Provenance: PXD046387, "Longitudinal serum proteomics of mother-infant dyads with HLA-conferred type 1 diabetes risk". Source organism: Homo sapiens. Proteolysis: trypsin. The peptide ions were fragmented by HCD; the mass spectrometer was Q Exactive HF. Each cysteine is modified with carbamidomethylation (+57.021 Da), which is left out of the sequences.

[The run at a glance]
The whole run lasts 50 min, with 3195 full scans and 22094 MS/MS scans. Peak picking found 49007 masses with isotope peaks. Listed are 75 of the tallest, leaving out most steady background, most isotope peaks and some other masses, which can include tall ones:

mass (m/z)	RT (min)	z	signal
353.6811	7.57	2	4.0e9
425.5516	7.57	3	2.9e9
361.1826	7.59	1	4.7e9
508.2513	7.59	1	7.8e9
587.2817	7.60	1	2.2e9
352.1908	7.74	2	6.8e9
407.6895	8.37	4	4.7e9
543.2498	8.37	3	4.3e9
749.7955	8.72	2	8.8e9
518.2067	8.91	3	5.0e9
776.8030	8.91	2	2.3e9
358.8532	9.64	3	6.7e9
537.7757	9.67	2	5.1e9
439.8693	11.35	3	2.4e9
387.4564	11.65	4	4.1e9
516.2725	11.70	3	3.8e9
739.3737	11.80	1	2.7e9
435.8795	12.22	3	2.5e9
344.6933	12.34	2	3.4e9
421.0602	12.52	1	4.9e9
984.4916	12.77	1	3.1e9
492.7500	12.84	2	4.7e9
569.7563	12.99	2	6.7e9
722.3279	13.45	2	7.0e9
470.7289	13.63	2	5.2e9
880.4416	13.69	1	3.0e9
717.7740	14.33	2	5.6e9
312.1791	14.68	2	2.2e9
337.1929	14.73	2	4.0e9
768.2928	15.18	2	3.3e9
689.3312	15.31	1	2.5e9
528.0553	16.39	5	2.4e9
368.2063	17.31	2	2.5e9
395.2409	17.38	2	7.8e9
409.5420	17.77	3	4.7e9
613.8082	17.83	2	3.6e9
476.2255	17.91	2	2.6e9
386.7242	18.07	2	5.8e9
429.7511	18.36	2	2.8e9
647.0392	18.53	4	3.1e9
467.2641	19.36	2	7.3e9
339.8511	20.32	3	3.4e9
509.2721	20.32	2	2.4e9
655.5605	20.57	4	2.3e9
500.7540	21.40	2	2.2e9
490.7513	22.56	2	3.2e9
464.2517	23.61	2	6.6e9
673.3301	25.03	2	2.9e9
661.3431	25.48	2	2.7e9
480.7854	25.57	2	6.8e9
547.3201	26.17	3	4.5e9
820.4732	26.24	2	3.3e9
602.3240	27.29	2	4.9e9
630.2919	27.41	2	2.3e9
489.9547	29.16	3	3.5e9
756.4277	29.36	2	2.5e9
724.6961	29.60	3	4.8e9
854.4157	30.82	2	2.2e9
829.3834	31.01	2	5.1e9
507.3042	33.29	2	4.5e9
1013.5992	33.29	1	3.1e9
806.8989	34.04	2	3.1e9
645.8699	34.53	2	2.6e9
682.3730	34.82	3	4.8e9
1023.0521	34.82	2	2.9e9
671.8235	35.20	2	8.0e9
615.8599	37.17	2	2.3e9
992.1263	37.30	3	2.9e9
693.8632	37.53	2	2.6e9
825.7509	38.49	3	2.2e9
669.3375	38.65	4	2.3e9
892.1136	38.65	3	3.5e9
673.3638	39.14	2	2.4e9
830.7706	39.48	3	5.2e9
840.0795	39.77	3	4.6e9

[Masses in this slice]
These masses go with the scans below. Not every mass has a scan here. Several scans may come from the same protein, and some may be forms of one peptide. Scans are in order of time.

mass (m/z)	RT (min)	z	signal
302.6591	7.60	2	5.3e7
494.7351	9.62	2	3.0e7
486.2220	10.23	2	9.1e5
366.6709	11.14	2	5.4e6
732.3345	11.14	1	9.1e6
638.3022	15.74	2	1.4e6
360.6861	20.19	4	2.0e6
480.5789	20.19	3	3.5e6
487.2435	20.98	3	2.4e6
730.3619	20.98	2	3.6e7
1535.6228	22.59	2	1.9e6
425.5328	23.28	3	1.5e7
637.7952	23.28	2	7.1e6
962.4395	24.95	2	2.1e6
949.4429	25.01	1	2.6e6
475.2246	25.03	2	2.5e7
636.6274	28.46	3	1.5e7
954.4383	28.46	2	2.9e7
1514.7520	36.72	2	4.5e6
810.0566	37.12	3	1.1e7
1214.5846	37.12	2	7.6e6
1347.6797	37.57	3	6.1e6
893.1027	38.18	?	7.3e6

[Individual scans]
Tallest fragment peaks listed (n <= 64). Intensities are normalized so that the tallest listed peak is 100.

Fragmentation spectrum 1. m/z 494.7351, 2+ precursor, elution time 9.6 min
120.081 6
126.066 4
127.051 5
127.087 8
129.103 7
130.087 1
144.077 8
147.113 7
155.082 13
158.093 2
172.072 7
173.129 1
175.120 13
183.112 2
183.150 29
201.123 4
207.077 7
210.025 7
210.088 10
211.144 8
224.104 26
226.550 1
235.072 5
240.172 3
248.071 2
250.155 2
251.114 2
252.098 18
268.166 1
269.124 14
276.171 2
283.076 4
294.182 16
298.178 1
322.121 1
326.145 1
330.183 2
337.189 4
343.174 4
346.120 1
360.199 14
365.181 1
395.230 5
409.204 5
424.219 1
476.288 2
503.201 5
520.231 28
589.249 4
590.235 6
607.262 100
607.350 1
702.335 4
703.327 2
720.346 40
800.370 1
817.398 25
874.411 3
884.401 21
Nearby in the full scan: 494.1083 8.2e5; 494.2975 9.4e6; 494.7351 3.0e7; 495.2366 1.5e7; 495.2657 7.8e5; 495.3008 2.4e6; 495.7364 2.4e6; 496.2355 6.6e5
Best match: NGPLSCGQR, probability 99%
Matched peaks:
- 127.087: int. GP-CO
- 144.077: a2
- 155.082: int. GP
- 158.093: y1-NH3
- 172.072: b2
- 173.129: int. LS-CO
- 175.120: y1
- 183.112: int. LS-H2O
- 183.150: int. PL-CO
- 201.123: int. LS
- 211.144: int. PL
- 248.071: int. SC
- 251.114: b3-H2O
- 252.098: b3-NH3
- 268.166: int. GPL
- 269.124: b3
- 298.178: int. PLS
- 343.174: y3-NH3
- 346.120: int. CGQ
- 360.199: y3
- 365.181: b4-NH3
- 409.204: y7++
- 503.201: y4-NH3
- 520.231: y4
- 589.249: y5-H2O
- 590.235: y5-NH3
- 607.262: y5
- 702.335: y6-H2O
- 703.327: y6-NH3
- 720.346: y6
- 800.370: y7-NH3
- 817.398: y7
- 874.411: y8

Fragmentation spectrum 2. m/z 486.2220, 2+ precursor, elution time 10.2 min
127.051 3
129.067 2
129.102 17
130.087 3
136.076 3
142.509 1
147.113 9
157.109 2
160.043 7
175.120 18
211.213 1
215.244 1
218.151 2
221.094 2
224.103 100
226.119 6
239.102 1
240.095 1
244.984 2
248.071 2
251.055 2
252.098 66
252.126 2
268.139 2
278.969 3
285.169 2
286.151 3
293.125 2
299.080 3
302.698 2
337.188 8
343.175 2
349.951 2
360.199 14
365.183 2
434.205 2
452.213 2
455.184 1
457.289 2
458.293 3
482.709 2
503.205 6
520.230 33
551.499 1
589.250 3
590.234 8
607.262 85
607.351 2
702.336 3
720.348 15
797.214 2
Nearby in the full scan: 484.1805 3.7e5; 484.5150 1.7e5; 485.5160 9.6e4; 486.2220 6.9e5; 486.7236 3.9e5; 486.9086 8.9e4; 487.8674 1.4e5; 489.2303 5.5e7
Compared with scan 1, this peptide measures about 17.03 Da lighter. The peaks in common include scan 1's y1, y3, y4, y5 and y6. Shifted by that mass: that scan's b3 to 252.098.
Best match: N(-nh3)GPLSCGQR, probability 70%; alternatively something else, probability 30%
Matched peaks:
- 127.051: a2
- 157.109: y1-H2O
- 175.120: y1
- 224.103: a3
- 248.071: int. SC
- 252.098: b3
- 285.169: y2-H2O
- 286.151: y2-NH3
- 337.188: a4
- 343.175: y3-NH3
- 360.199: y3
- 365.183: b4
- 434.205: b5-H2O
- 452.213: b5
- 503.205: y4-NH3
- 520.230: y4
- 589.250: y5-H2O
- 590.234: y5-NH3
- 607.262: y5
- 702.336: y6-H2O
- 720.348: y6

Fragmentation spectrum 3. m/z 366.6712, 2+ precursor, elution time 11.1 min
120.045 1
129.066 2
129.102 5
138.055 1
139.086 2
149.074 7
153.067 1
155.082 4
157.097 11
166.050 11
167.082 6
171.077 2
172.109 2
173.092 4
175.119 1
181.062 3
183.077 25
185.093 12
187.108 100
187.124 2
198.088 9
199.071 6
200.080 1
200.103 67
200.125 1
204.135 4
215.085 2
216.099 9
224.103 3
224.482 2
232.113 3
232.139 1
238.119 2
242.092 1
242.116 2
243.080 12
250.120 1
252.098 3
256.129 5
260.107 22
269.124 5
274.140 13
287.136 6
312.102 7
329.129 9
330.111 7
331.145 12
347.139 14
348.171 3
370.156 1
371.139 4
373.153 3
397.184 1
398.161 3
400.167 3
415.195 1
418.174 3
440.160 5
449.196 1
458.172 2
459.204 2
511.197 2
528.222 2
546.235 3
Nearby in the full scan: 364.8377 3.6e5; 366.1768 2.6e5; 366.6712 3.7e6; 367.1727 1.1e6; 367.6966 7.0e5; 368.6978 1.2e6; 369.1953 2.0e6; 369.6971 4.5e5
Best match: AQMQSPA, probability 90%
Matched peaks:
- 157.097: int. SP-CO
- 167.082: int. SP-H2O
- 172.109: a2
- 183.077: b2-NH3
- 185.093: int. SP
- 187.108: y2
- 198.088: int. QS-H2O
- 200.103: b2
- 216.099: int. QS
- 232.113: int. QM-CO
- 256.129: y3-H2O
- 260.107: int. QM
- 274.140: y3
- 329.129: int. MQS-H2O
- 331.145: b3
- 347.139: int. MQS
- 459.204: b4
- 528.222: b5-H2O
- 546.235: b5

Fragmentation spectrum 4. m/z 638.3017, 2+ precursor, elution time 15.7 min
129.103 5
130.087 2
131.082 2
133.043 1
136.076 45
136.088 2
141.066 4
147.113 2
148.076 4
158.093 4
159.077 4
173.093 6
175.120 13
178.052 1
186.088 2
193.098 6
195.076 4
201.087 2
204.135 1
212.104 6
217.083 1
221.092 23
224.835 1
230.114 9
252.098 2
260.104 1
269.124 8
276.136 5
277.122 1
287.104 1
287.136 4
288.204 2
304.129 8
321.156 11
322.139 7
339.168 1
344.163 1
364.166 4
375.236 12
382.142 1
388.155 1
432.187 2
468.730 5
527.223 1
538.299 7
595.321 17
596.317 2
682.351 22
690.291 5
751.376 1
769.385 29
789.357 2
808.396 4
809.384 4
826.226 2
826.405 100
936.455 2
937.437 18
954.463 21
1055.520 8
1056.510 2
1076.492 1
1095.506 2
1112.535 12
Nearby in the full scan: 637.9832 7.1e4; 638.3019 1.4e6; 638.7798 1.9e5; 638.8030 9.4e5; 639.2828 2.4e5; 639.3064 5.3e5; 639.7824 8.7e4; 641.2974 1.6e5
Best match: YGTQGSSGYSLR, probability 99%
Matched peaks:
- 131.082: int. GT-CO
- 136.076: imm(Y)
- 141.066: int. GT-H2O
- 158.093: y1-NH3
- 159.077: int. GT
- 175.120: y1
- 186.088: int. QG
- 193.098: a2
- 212.104: int. TQ-H2O
- 221.092: b2
- 230.114: int. TQ
- 269.124: int. GTQ-H2O
- 287.136: int. GTQ
- 288.204: y2
- 304.129: b3-H2O
- 322.139: b3
- 375.236: y3
- 432.187: b4-H2O
- 468.730: y9-H2O++
- 538.299: y4
- 595.321: y5
- 682.351: y6
- 751.376: y7-H2O
- 769.385: y7
- 808.396: y8-H2O
- 809.384: y8-NH3
- 826.405: y8
- 936.455: y9-H2O
- 937.437: y9-NH3
- 954.463: y9
- 1055.520: y10
- 1095.506: y11-NH3
- 1112.535: y11

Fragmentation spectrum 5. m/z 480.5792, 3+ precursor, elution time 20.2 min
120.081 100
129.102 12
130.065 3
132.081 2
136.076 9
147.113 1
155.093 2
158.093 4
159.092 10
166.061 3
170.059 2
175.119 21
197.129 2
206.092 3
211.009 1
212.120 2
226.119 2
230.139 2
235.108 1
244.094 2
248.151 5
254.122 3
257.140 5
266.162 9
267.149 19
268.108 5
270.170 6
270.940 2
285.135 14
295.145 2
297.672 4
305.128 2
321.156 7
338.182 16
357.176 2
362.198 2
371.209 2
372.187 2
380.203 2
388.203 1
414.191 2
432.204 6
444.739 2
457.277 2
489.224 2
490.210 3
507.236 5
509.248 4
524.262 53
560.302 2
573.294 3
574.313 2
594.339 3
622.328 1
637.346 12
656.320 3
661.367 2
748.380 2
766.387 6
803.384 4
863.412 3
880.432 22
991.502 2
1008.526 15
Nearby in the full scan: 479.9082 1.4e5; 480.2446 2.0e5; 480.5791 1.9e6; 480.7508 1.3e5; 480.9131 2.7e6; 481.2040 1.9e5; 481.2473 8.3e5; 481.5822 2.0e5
Best match: FFHKNEIWYR, probability 99%
Matched peaks:
- 120.081: imm(F)
- 136.076: imm(Y)
- 158.093: y1-NH3
- 159.092: imm(W)
- 175.119: y1
- 244.094: int. NE
- 254.122: y3-NH3++
- 257.140: int. FH-CO
- 266.162: int. HK
- 267.149: a2
- 285.135: int. FH
- 295.145: b2
- 321.156: y2-NH3
- 338.182: y2
- 357.176: int. NEI
- 372.187: int. KNE
- 380.203: int. HKN
- 414.191: b3-H2O
- 432.204: b3
- 507.236: y3-NH3
- 509.248: int. HKNE
- 524.262: y3
- 560.302: b4
- 573.294: y8++
- 637.346: y4
- 748.380: y5-H2O
- 766.387: y5
- 803.384: b6
- 863.412: y6-NH3
- 880.432: y6
- 991.502: y7-NH3
- 1008.526: y7

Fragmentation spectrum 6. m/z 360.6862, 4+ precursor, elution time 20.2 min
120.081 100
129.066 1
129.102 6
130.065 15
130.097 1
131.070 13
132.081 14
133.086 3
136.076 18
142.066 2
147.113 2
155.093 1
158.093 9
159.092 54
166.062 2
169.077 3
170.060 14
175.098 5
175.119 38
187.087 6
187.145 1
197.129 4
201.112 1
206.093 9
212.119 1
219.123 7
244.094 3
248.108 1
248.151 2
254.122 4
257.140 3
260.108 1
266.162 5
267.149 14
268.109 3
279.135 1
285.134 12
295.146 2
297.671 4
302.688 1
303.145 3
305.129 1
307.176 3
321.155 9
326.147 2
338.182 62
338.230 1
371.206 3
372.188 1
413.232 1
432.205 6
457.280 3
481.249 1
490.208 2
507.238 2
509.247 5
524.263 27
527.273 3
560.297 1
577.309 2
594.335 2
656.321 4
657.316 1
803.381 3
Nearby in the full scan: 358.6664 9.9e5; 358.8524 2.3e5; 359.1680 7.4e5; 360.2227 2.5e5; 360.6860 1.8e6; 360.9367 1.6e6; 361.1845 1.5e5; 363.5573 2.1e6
Same neutral mass as scan 5, in a different charge state and at about the same time. The peaks in common include scan 5's b2, b3, b4, b6, y1, y2 and y3.
Best match: FFHKNEIWYR, probability 99%
Matched peaks:
- 120.081: imm(F)
- 136.076: imm(Y)
- 158.093: y1-NH3
- 159.092: imm(W)
- 175.119: y1
- 244.094: int. NE
- 254.122: y3-NH3++
- 257.140: int. FH-CO
- 266.162: int. HK
- 267.149: a2
- 285.134: int. FH
- 295.146: b2
- 321.155: y2-NH3
- 338.182: y2
- 372.188: int. KNE
- 413.232: int. FHK
- 432.205: b3
- 507.238: y3-NH3
- 509.247: int. HKNE
- 524.263: y3
- 527.273: int. FHKN
- 560.297: b4
- 657.316: b5-NH3
- 803.381: b6

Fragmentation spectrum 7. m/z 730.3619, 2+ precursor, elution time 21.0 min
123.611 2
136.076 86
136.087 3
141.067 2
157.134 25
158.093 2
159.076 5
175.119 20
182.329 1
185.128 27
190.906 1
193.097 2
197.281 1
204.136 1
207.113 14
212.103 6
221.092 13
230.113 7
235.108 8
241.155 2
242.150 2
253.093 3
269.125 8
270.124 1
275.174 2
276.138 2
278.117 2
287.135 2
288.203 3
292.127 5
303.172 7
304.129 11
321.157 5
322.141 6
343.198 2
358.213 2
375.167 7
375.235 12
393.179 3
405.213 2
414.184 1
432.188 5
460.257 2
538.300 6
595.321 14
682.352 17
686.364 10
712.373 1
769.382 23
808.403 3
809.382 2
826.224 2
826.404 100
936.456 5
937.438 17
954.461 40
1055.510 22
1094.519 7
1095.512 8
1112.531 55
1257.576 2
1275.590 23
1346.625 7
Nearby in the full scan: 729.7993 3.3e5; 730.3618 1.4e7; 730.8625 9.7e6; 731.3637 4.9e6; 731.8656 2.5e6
Compared with scan 4, this peptide measures about 184.12 Da heavier. Recurring here: that scan's y4, y5, y6, y7, y8, y9, y10 and y11. Shifted by that mass: that scan's b2 to 405.213 (b4 here).
Best match: IAYGTQGSSGYSLR, probability 99%
Matched peaks:
- 136.076: imm(Y)
- 141.067: int. GT-H2O
- 157.134: a2
- 158.093: y1-NH3
- 159.076: int. GT
- 175.119: y1
- 185.128: b2
- 193.097: int. YG-CO
- 207.113: int. AY-CO
- 212.103: int. TQ-H2O
- 221.092: int. YG
- 230.113: int. TQ
- 235.108: int. AY
- 269.125: int. GTQ-H2O
- 287.135: int. GTQ
- 288.203: y2
- 292.127: int. AYG
- 304.129: int. YGT-H2O
- 322.141: int. YGT
- 358.213: y3-NH3
- 375.235: y3
- 393.179: int. AYGT
- 405.213: b4
- 538.300: y4
- 595.321: y5
- 682.352: y6
- 769.382: y7
- 809.382: y8-NH3
- 826.404: y8
- 936.456: y9-H2O
- 937.438: y9-NH3
- 954.461: y9
- 1055.510: y10
- 1094.519: y11-H2O
- 1095.512: y11-NH3
- 1112.531: y11
- 1257.576: y12-H2O
- 1275.590: y12
- 1346.625: y13

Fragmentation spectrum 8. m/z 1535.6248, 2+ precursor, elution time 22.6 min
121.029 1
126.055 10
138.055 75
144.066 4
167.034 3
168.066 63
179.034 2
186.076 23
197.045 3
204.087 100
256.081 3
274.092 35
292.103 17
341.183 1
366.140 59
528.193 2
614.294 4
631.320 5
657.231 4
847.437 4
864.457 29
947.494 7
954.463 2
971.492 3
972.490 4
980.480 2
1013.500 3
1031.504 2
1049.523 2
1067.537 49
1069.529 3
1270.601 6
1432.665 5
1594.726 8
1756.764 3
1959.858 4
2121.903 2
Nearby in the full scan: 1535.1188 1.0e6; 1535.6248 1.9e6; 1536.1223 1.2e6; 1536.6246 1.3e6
Best match: unidentified

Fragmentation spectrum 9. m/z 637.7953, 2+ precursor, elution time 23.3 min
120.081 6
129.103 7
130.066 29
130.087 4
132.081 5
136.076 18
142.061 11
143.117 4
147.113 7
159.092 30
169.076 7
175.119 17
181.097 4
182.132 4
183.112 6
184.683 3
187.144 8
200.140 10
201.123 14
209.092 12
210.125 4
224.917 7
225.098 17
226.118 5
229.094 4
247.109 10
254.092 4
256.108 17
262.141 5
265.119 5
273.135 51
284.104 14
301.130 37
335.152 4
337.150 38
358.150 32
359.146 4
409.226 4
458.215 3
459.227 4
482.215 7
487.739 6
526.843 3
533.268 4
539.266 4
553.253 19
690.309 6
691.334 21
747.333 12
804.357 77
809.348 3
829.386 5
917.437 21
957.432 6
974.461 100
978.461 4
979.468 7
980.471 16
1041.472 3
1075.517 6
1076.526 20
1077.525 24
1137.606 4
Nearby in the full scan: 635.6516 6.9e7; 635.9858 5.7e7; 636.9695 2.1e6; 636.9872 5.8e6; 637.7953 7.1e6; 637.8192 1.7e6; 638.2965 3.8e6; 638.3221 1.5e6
Best match: NWGLGGHAFCR, probability 99%
Matched peaks:
- 120.081: imm(F)
- 159.092: imm(W)
- 175.119: y1
- 273.135: a2
- 284.104: b2-NH3
- 301.130: b2
- 335.152: y2
- 337.150: y5-NH3++
- 358.150: b3
- 459.227: y8++
- 482.215: y3
- 487.739: y9++
- 553.253: y4
- 690.309: y5
- 747.333: y6
- 804.357: y7
- 917.437: y8
- 957.432: y9-NH3
- 974.461: y9

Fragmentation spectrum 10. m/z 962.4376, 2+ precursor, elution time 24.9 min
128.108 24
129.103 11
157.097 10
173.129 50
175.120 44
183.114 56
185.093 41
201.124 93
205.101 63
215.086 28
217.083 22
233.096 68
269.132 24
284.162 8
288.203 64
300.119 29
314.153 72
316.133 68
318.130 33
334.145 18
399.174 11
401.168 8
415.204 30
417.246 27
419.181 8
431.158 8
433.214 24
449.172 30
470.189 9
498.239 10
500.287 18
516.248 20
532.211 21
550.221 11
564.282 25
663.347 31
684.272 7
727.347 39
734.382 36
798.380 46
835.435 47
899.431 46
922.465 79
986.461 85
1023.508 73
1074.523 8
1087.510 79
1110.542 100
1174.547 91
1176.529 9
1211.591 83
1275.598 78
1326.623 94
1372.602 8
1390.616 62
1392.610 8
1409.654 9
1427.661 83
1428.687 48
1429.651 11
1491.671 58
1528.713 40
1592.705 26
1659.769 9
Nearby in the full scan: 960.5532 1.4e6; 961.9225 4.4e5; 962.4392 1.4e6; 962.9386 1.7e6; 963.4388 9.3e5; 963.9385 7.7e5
Best match: VTMTTDTSTSTAYM(ox)ELR, probability 99%
Matched peaks:
- 173.129: a2
- 175.120: y1
- 183.114: b2-H2O
- 201.124: b2
- 205.101: int. TM-CO
- 215.086: int. TM-H2O
- 217.083: int. TD
- 233.096: int. TM
- 288.203: y2
- 300.119: int. TTD-H2O
- 314.153: b3-H2O
- 316.133: int. TMT-H2O
- 318.130: int. TTD
- 334.145: int. TMT
- 415.204: b4-H2O
- 417.246: y3
- 419.181: int. TTDT
- 433.214: b4
- 449.172: int. MTTD
- 500.287: y4-CH4SO
- 516.248: b5-H2O
- 564.282: y4
- 663.347: y5-CH4SO
- 727.347: y5
- 734.382: y6-CH4SO
- 798.380: y6
- 835.435: y7-CH4SO
- 899.431: y7
- 922.465: y8-CH4SO
- 986.461: y8
- 1023.508: y9-CH4SO
- 1087.510: y9
- 1110.542: y10-CH4SO
- 1174.547: y10
- 1211.591: y11-CH4SO
- 1275.598: y11
- 1326.623: y12-CH4SO
- 1372.602: y12-H2O
- 1390.616: y12
- 1427.661: y13-CH4SO
- 1491.671: y13
- 1528.713: y14-CH4SO
- 1592.705: y14

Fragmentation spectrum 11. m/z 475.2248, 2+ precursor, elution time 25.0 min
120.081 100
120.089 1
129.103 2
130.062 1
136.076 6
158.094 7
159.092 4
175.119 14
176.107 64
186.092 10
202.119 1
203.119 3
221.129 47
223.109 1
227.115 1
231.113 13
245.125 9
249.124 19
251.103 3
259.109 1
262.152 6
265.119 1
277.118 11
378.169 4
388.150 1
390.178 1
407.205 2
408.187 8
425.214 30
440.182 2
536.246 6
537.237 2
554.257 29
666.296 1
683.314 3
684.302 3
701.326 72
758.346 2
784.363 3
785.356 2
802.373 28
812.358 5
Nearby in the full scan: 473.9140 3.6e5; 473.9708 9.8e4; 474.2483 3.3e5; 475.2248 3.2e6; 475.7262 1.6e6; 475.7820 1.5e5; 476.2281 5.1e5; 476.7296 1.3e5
Best match: FTFEYSR, probability 99%
Matched peaks:
- 120.081: imm(F)
- 136.076: imm(Y)
- 158.094: y1-NH3
- 175.119: y1
- 221.129: a2
- 223.109: int. YS-CO
- 231.113: b2-H2O
- 245.125: y2-NH3
- 249.124: b2
- 251.103: int. YS
- 259.109: int. FE-H2O
- 262.152: y2
- 277.118: int. FE
- 378.169: int. TFE
- 407.205: y3-H2O
- 408.187: y3-NH3
- 425.214: y3
- 440.182: int. FEY
- 536.246: y4-H2O
- 554.257: y4
- 683.314: y5-H2O
- 684.302: y5-NH3
- 701.326: y5
- 784.363: y6-H2O
- 802.373: y6

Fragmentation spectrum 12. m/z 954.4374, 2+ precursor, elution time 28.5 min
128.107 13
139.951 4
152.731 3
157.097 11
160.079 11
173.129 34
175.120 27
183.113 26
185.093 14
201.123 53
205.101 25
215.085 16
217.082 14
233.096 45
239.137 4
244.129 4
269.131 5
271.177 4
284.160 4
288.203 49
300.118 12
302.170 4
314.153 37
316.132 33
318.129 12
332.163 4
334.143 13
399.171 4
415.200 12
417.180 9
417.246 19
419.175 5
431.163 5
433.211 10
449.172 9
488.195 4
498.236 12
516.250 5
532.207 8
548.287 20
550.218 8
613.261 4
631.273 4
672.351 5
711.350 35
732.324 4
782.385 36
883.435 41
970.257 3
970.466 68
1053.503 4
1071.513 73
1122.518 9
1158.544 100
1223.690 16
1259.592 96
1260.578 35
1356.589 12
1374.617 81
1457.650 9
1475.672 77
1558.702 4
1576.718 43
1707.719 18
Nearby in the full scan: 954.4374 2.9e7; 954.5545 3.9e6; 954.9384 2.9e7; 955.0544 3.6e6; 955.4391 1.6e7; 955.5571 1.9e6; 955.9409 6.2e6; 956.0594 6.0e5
Against scan 10, this peptide measures about 16.00 Da lighter. Shared peaks include that scan's b2, b4, y1, y2 and y3. Shifted by that mass: scan 10's y4 to 548.287, y5 to 711.350, y6 to 782.385, y7 to 883.435, y8 to 970.466.
Best match: VTMTTDTSTSTAYMELR, probability 99%
Matched peaks:
- 173.129: a2
- 175.120: y1
- 183.113: b2-H2O
- 201.123: b2
- 205.101: int. TM-CO
- 215.085: int. TM-H2O
- 217.082: int. TD
- 233.096: int. TM
- 271.177: y2-NH3
- 288.203: y2
- 300.118: int. TTD-H2O
- 314.153: b3-H2O
- 316.132: int. TMT-H2O
- 318.129: int. TTD
- 332.163: b3
- 334.143: int. TMT
- 415.200: b4-H2O
- 417.246: y3
- 419.175: int. TTDT
- 433.211: b4
- 449.172: int. MTTD
- 516.250: b5-H2O
- 548.287: y4
- 631.273: b6-H2O
- 711.350: y5
- 732.324: b7-H2O
- 782.385: y6
- 883.435: y7
- 970.466: y8
- 1053.503: y9-H2O
- 1071.513: y9
- 1158.544: y10
- 1259.592: y11
- 1374.617: y12
- 1457.650: y13-H2O
- 1475.672: y13
- 1558.702: y14-H2O
- 1576.718: y14

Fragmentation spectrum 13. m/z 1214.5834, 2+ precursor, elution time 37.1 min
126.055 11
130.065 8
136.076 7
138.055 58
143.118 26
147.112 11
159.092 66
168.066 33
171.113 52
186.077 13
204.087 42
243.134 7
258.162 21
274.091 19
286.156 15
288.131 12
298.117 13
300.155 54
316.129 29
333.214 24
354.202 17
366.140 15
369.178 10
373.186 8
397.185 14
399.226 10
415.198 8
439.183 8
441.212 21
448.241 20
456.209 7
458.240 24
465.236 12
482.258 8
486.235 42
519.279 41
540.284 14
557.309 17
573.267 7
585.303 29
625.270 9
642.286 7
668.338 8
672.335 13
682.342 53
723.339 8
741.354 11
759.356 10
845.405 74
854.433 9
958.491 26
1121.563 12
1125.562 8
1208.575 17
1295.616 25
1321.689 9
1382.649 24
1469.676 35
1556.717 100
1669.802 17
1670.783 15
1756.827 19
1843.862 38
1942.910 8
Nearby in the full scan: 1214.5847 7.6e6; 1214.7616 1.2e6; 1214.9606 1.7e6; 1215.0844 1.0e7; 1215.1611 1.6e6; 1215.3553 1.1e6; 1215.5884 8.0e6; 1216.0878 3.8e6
Best match: GLEWVSSISSSSSYIYYADSVK, probability 99%
Matched peaks:
- 136.076: imm(Y)
- 143.118: a2
- 147.112: y1
- 159.092: imm(W)
- 171.113: b2
- 243.134: int. LE
- 258.162: int. WV-CO
- 286.156: int. WV
- 298.117: int. EW-H2O
- 300.155: b3
- 316.129: int. EW
- 333.214: y3
- 373.186: int. WVS
- 397.185: int. EWV-H2O
- 415.198: int. EWV
- 448.241: y4
- 458.240: a4
- 486.235: b4
- 519.279: y5
- 557.309: a5
- 585.303: b5
- 672.335: b6
- 682.342: y6
- 741.354: b7-H2O
- 845.405: y7
- 854.433: b8-H2O
- 958.491: y8
- 1208.575: y10
- 1295.616: y11
- 1382.649: y12
- 1469.676: y13
- 1556.717: y14
- 1669.802: y15
- 1756.827: y16
- 1843.862: y17

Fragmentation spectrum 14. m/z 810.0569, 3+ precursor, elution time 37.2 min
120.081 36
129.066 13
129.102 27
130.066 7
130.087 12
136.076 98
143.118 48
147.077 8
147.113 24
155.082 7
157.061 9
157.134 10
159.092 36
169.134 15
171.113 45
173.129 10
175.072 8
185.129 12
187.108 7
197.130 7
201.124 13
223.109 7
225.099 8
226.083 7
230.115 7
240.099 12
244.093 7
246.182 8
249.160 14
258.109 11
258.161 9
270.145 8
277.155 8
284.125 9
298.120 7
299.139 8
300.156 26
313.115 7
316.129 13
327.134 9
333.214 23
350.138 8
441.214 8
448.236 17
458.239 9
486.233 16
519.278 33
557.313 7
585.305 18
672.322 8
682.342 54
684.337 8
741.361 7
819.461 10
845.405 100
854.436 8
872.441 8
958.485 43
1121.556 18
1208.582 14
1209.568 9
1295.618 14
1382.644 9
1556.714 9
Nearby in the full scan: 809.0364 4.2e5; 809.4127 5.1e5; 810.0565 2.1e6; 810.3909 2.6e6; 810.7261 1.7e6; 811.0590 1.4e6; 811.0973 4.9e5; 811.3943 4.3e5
Same neutral mass as scan 13, at another charge and at about the same time. Shared peaks include that scan's y5, y6, y7, y8, y10, y11, y12 and y14.
Best match: GLEWVSSISSSSSYIYYADSVK, probability 99%
Matched peaks:
- 129.102: y1-H2O
- 130.087: y1-NH3
- 136.076: imm(Y)
- 143.118: a2
- 147.077: int. SS-CO
- 147.113: y1
- 157.061: int. SS-H2O
- 159.092: imm(W)
- 171.113: b2
- 173.129: int. SI-CO
- 175.072: int. SS
- 187.108: int. VS
- 201.124: int. SI
- 246.182: y2
- 249.160: int. YI-CO
- 277.155: int. YI
- 298.120: int. EW-H2O
- 299.139: int. YY-CO
- 300.156: b3
- 316.129: int. EW
- 327.134: int. YY
- 333.214: y3
- 350.138: int. YAD
- 448.236: y4
- 458.239: a4
- 486.233: b4
- 519.278: y5
- 557.313: a5
- 585.305: b5
- 682.342: y6
- 741.361: b7-H2O
- 845.405: y7
- 854.436: b8-H2O
- 958.485: y8
- 1121.556: y9
- 1208.582: y10
- 1295.618: y11
- 1382.644: y12
- 1556.714: y14

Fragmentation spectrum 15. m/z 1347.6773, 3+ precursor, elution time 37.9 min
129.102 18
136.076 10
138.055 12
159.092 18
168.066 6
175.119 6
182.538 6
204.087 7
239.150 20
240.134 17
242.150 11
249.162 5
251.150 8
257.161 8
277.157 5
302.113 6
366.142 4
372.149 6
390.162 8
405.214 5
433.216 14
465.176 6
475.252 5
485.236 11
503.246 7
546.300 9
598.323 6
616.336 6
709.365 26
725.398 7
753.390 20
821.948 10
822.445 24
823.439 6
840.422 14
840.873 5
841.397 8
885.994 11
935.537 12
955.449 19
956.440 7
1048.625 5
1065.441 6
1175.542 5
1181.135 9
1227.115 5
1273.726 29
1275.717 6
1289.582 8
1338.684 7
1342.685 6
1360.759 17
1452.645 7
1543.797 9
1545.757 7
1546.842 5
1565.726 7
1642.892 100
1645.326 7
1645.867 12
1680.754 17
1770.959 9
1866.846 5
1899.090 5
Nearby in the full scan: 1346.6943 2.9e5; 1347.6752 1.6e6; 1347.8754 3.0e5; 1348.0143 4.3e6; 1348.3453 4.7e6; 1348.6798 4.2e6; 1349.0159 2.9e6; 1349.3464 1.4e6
Best match: SSQSLLHSN(deam)GYNYLDWYLQKPGQSPQLLIYLGSNR, probability 98%
Matched peaks:
- 136.076: imm(Y)
- 159.092: imm(W)
- 175.119: y1
- 242.150: int. LQ
- 249.162: int. YL-CO
- 251.150: int. LH
- 257.161: int. QK
- 277.157: int. YL
- 302.113: int. DW
- 372.149: b4-H2O
- 390.162: b4
- 405.214: int. YLQ
- 433.216: y4
- 465.176: int. DWY
- 475.252: a5
- 485.236: b5-H2O
- 503.246: b5
- 546.300: y5
- 598.323: b6-H2O
- 616.336: b6
- 709.365: y6
- 725.398: a7
- 753.390: b7
- 821.948: y15++
- 822.445: y7
- 840.422: b8
- 840.873: b15++
- 885.994: y16++
- 935.537: y8
- 955.449: b9
- 1048.625: y9
- 1175.542: b11
- 1181.135: y20++
- 1273.726: y11
- 1289.582: b12
- 1360.759: y12
- 1452.645: b13
- 1543.797: y26++
- 1565.726: b14
- 1642.892: y15
- 1680.754: b15
- 1866.846: b16

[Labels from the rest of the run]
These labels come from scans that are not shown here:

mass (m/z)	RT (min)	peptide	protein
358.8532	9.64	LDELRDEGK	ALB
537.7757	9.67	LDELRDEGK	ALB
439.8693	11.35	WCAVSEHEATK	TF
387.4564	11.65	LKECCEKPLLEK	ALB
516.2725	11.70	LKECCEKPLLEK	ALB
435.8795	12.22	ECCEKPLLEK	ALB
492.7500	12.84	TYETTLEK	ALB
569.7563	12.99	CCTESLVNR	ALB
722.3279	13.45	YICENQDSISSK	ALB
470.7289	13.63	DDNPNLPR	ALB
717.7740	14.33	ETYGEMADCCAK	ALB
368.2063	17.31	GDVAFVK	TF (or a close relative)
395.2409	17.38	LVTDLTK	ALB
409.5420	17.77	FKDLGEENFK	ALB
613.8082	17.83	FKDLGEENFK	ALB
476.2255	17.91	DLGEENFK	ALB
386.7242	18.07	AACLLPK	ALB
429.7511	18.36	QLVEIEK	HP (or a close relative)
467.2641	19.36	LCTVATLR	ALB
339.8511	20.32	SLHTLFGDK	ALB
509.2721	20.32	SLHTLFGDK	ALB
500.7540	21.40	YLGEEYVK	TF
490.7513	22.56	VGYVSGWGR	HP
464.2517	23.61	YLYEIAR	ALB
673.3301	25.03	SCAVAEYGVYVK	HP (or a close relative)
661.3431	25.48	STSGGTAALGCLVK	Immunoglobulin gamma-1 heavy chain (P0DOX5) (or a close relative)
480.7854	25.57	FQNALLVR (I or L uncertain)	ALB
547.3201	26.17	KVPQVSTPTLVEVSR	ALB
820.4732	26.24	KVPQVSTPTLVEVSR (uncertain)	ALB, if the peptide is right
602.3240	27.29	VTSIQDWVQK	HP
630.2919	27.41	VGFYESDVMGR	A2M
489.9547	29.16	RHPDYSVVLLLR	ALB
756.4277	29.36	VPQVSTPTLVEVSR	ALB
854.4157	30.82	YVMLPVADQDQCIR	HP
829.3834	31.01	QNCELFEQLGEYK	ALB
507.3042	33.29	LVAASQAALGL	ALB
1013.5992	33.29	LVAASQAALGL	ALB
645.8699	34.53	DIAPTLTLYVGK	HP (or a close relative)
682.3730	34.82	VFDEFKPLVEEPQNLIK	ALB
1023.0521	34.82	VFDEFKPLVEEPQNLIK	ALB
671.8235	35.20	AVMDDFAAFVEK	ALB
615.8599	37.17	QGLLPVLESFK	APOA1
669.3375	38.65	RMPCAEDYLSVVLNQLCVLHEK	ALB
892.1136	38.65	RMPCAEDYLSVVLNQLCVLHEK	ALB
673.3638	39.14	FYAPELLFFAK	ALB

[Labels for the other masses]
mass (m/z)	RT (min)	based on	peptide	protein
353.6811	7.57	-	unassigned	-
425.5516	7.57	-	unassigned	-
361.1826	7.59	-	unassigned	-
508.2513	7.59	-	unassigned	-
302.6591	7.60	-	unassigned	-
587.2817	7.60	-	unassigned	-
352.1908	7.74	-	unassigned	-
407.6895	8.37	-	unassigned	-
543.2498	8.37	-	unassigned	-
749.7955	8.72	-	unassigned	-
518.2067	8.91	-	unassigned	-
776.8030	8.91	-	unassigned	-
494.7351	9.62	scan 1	NGPLSCGQR	F12
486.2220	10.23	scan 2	N(-nh3)GPLSCGQR (uncertain)	F12, if the peptide is right
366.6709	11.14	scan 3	AQMQSPA	KLKB1
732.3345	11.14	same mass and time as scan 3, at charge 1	AQMQSPA	KLKB1
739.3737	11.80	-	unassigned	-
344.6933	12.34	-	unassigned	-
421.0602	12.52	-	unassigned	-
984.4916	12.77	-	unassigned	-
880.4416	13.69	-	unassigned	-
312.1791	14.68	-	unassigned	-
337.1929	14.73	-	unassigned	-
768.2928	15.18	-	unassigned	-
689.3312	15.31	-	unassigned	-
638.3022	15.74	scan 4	YGTQGSSGYSLR	KLKB1
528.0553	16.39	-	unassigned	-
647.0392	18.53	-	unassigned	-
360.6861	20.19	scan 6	FFHKNEIWYR	F12
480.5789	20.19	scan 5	FFHKNEIWYR	F12
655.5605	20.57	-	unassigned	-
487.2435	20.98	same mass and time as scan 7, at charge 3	IAYGTQGSSGYSLR	KLKB1
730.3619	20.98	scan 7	IAYGTQGSSGYSLR	KLKB1
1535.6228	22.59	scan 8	unassigned	-
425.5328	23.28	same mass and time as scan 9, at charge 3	NWGLGGHAFCR	F12
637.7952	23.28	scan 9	NWGLGGHAFCR	F12
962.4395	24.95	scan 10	VTMTTDTSTSTAYM(ox)ELR	IGHV1-18
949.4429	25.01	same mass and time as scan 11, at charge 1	FTFEYSR	AFM
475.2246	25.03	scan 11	FTFEYSR	AFM
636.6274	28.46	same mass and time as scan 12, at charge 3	VTMTTDTSTSTAYMELR	IGHV1-18
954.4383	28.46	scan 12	VTMTTDTSTSTAYMELR	IGHV1-18
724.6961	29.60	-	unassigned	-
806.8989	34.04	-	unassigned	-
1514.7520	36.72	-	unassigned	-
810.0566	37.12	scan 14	GLEWVSSISSSSSYIYYADSVK	IGHV3-21
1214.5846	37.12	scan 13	GLEWVSSISSSSSYIYYADSVK	IGHV3-21
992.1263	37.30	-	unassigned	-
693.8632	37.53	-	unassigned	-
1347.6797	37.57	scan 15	SSQSLLHSN(deam)GYNYLDWYLQKPGQSPQLLIYLGSNR	IGKV2D-28
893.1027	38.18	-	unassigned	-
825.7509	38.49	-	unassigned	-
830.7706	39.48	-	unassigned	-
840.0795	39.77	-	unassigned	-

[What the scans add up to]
- Scans 1, 5, 6 and 9: 3 peptides of Coagulation factor XII (F12, P00748). These scans cover residues 143-152, 257-267 and 354-362 of its 615 residues. Scan 2 may belong here too.
- Scans 3, 4 and 7: 3 peptides of Plasma kallikrein (KLKB1, P03952). These scans cover residues 360-373 and 632-638 of its 638 residues.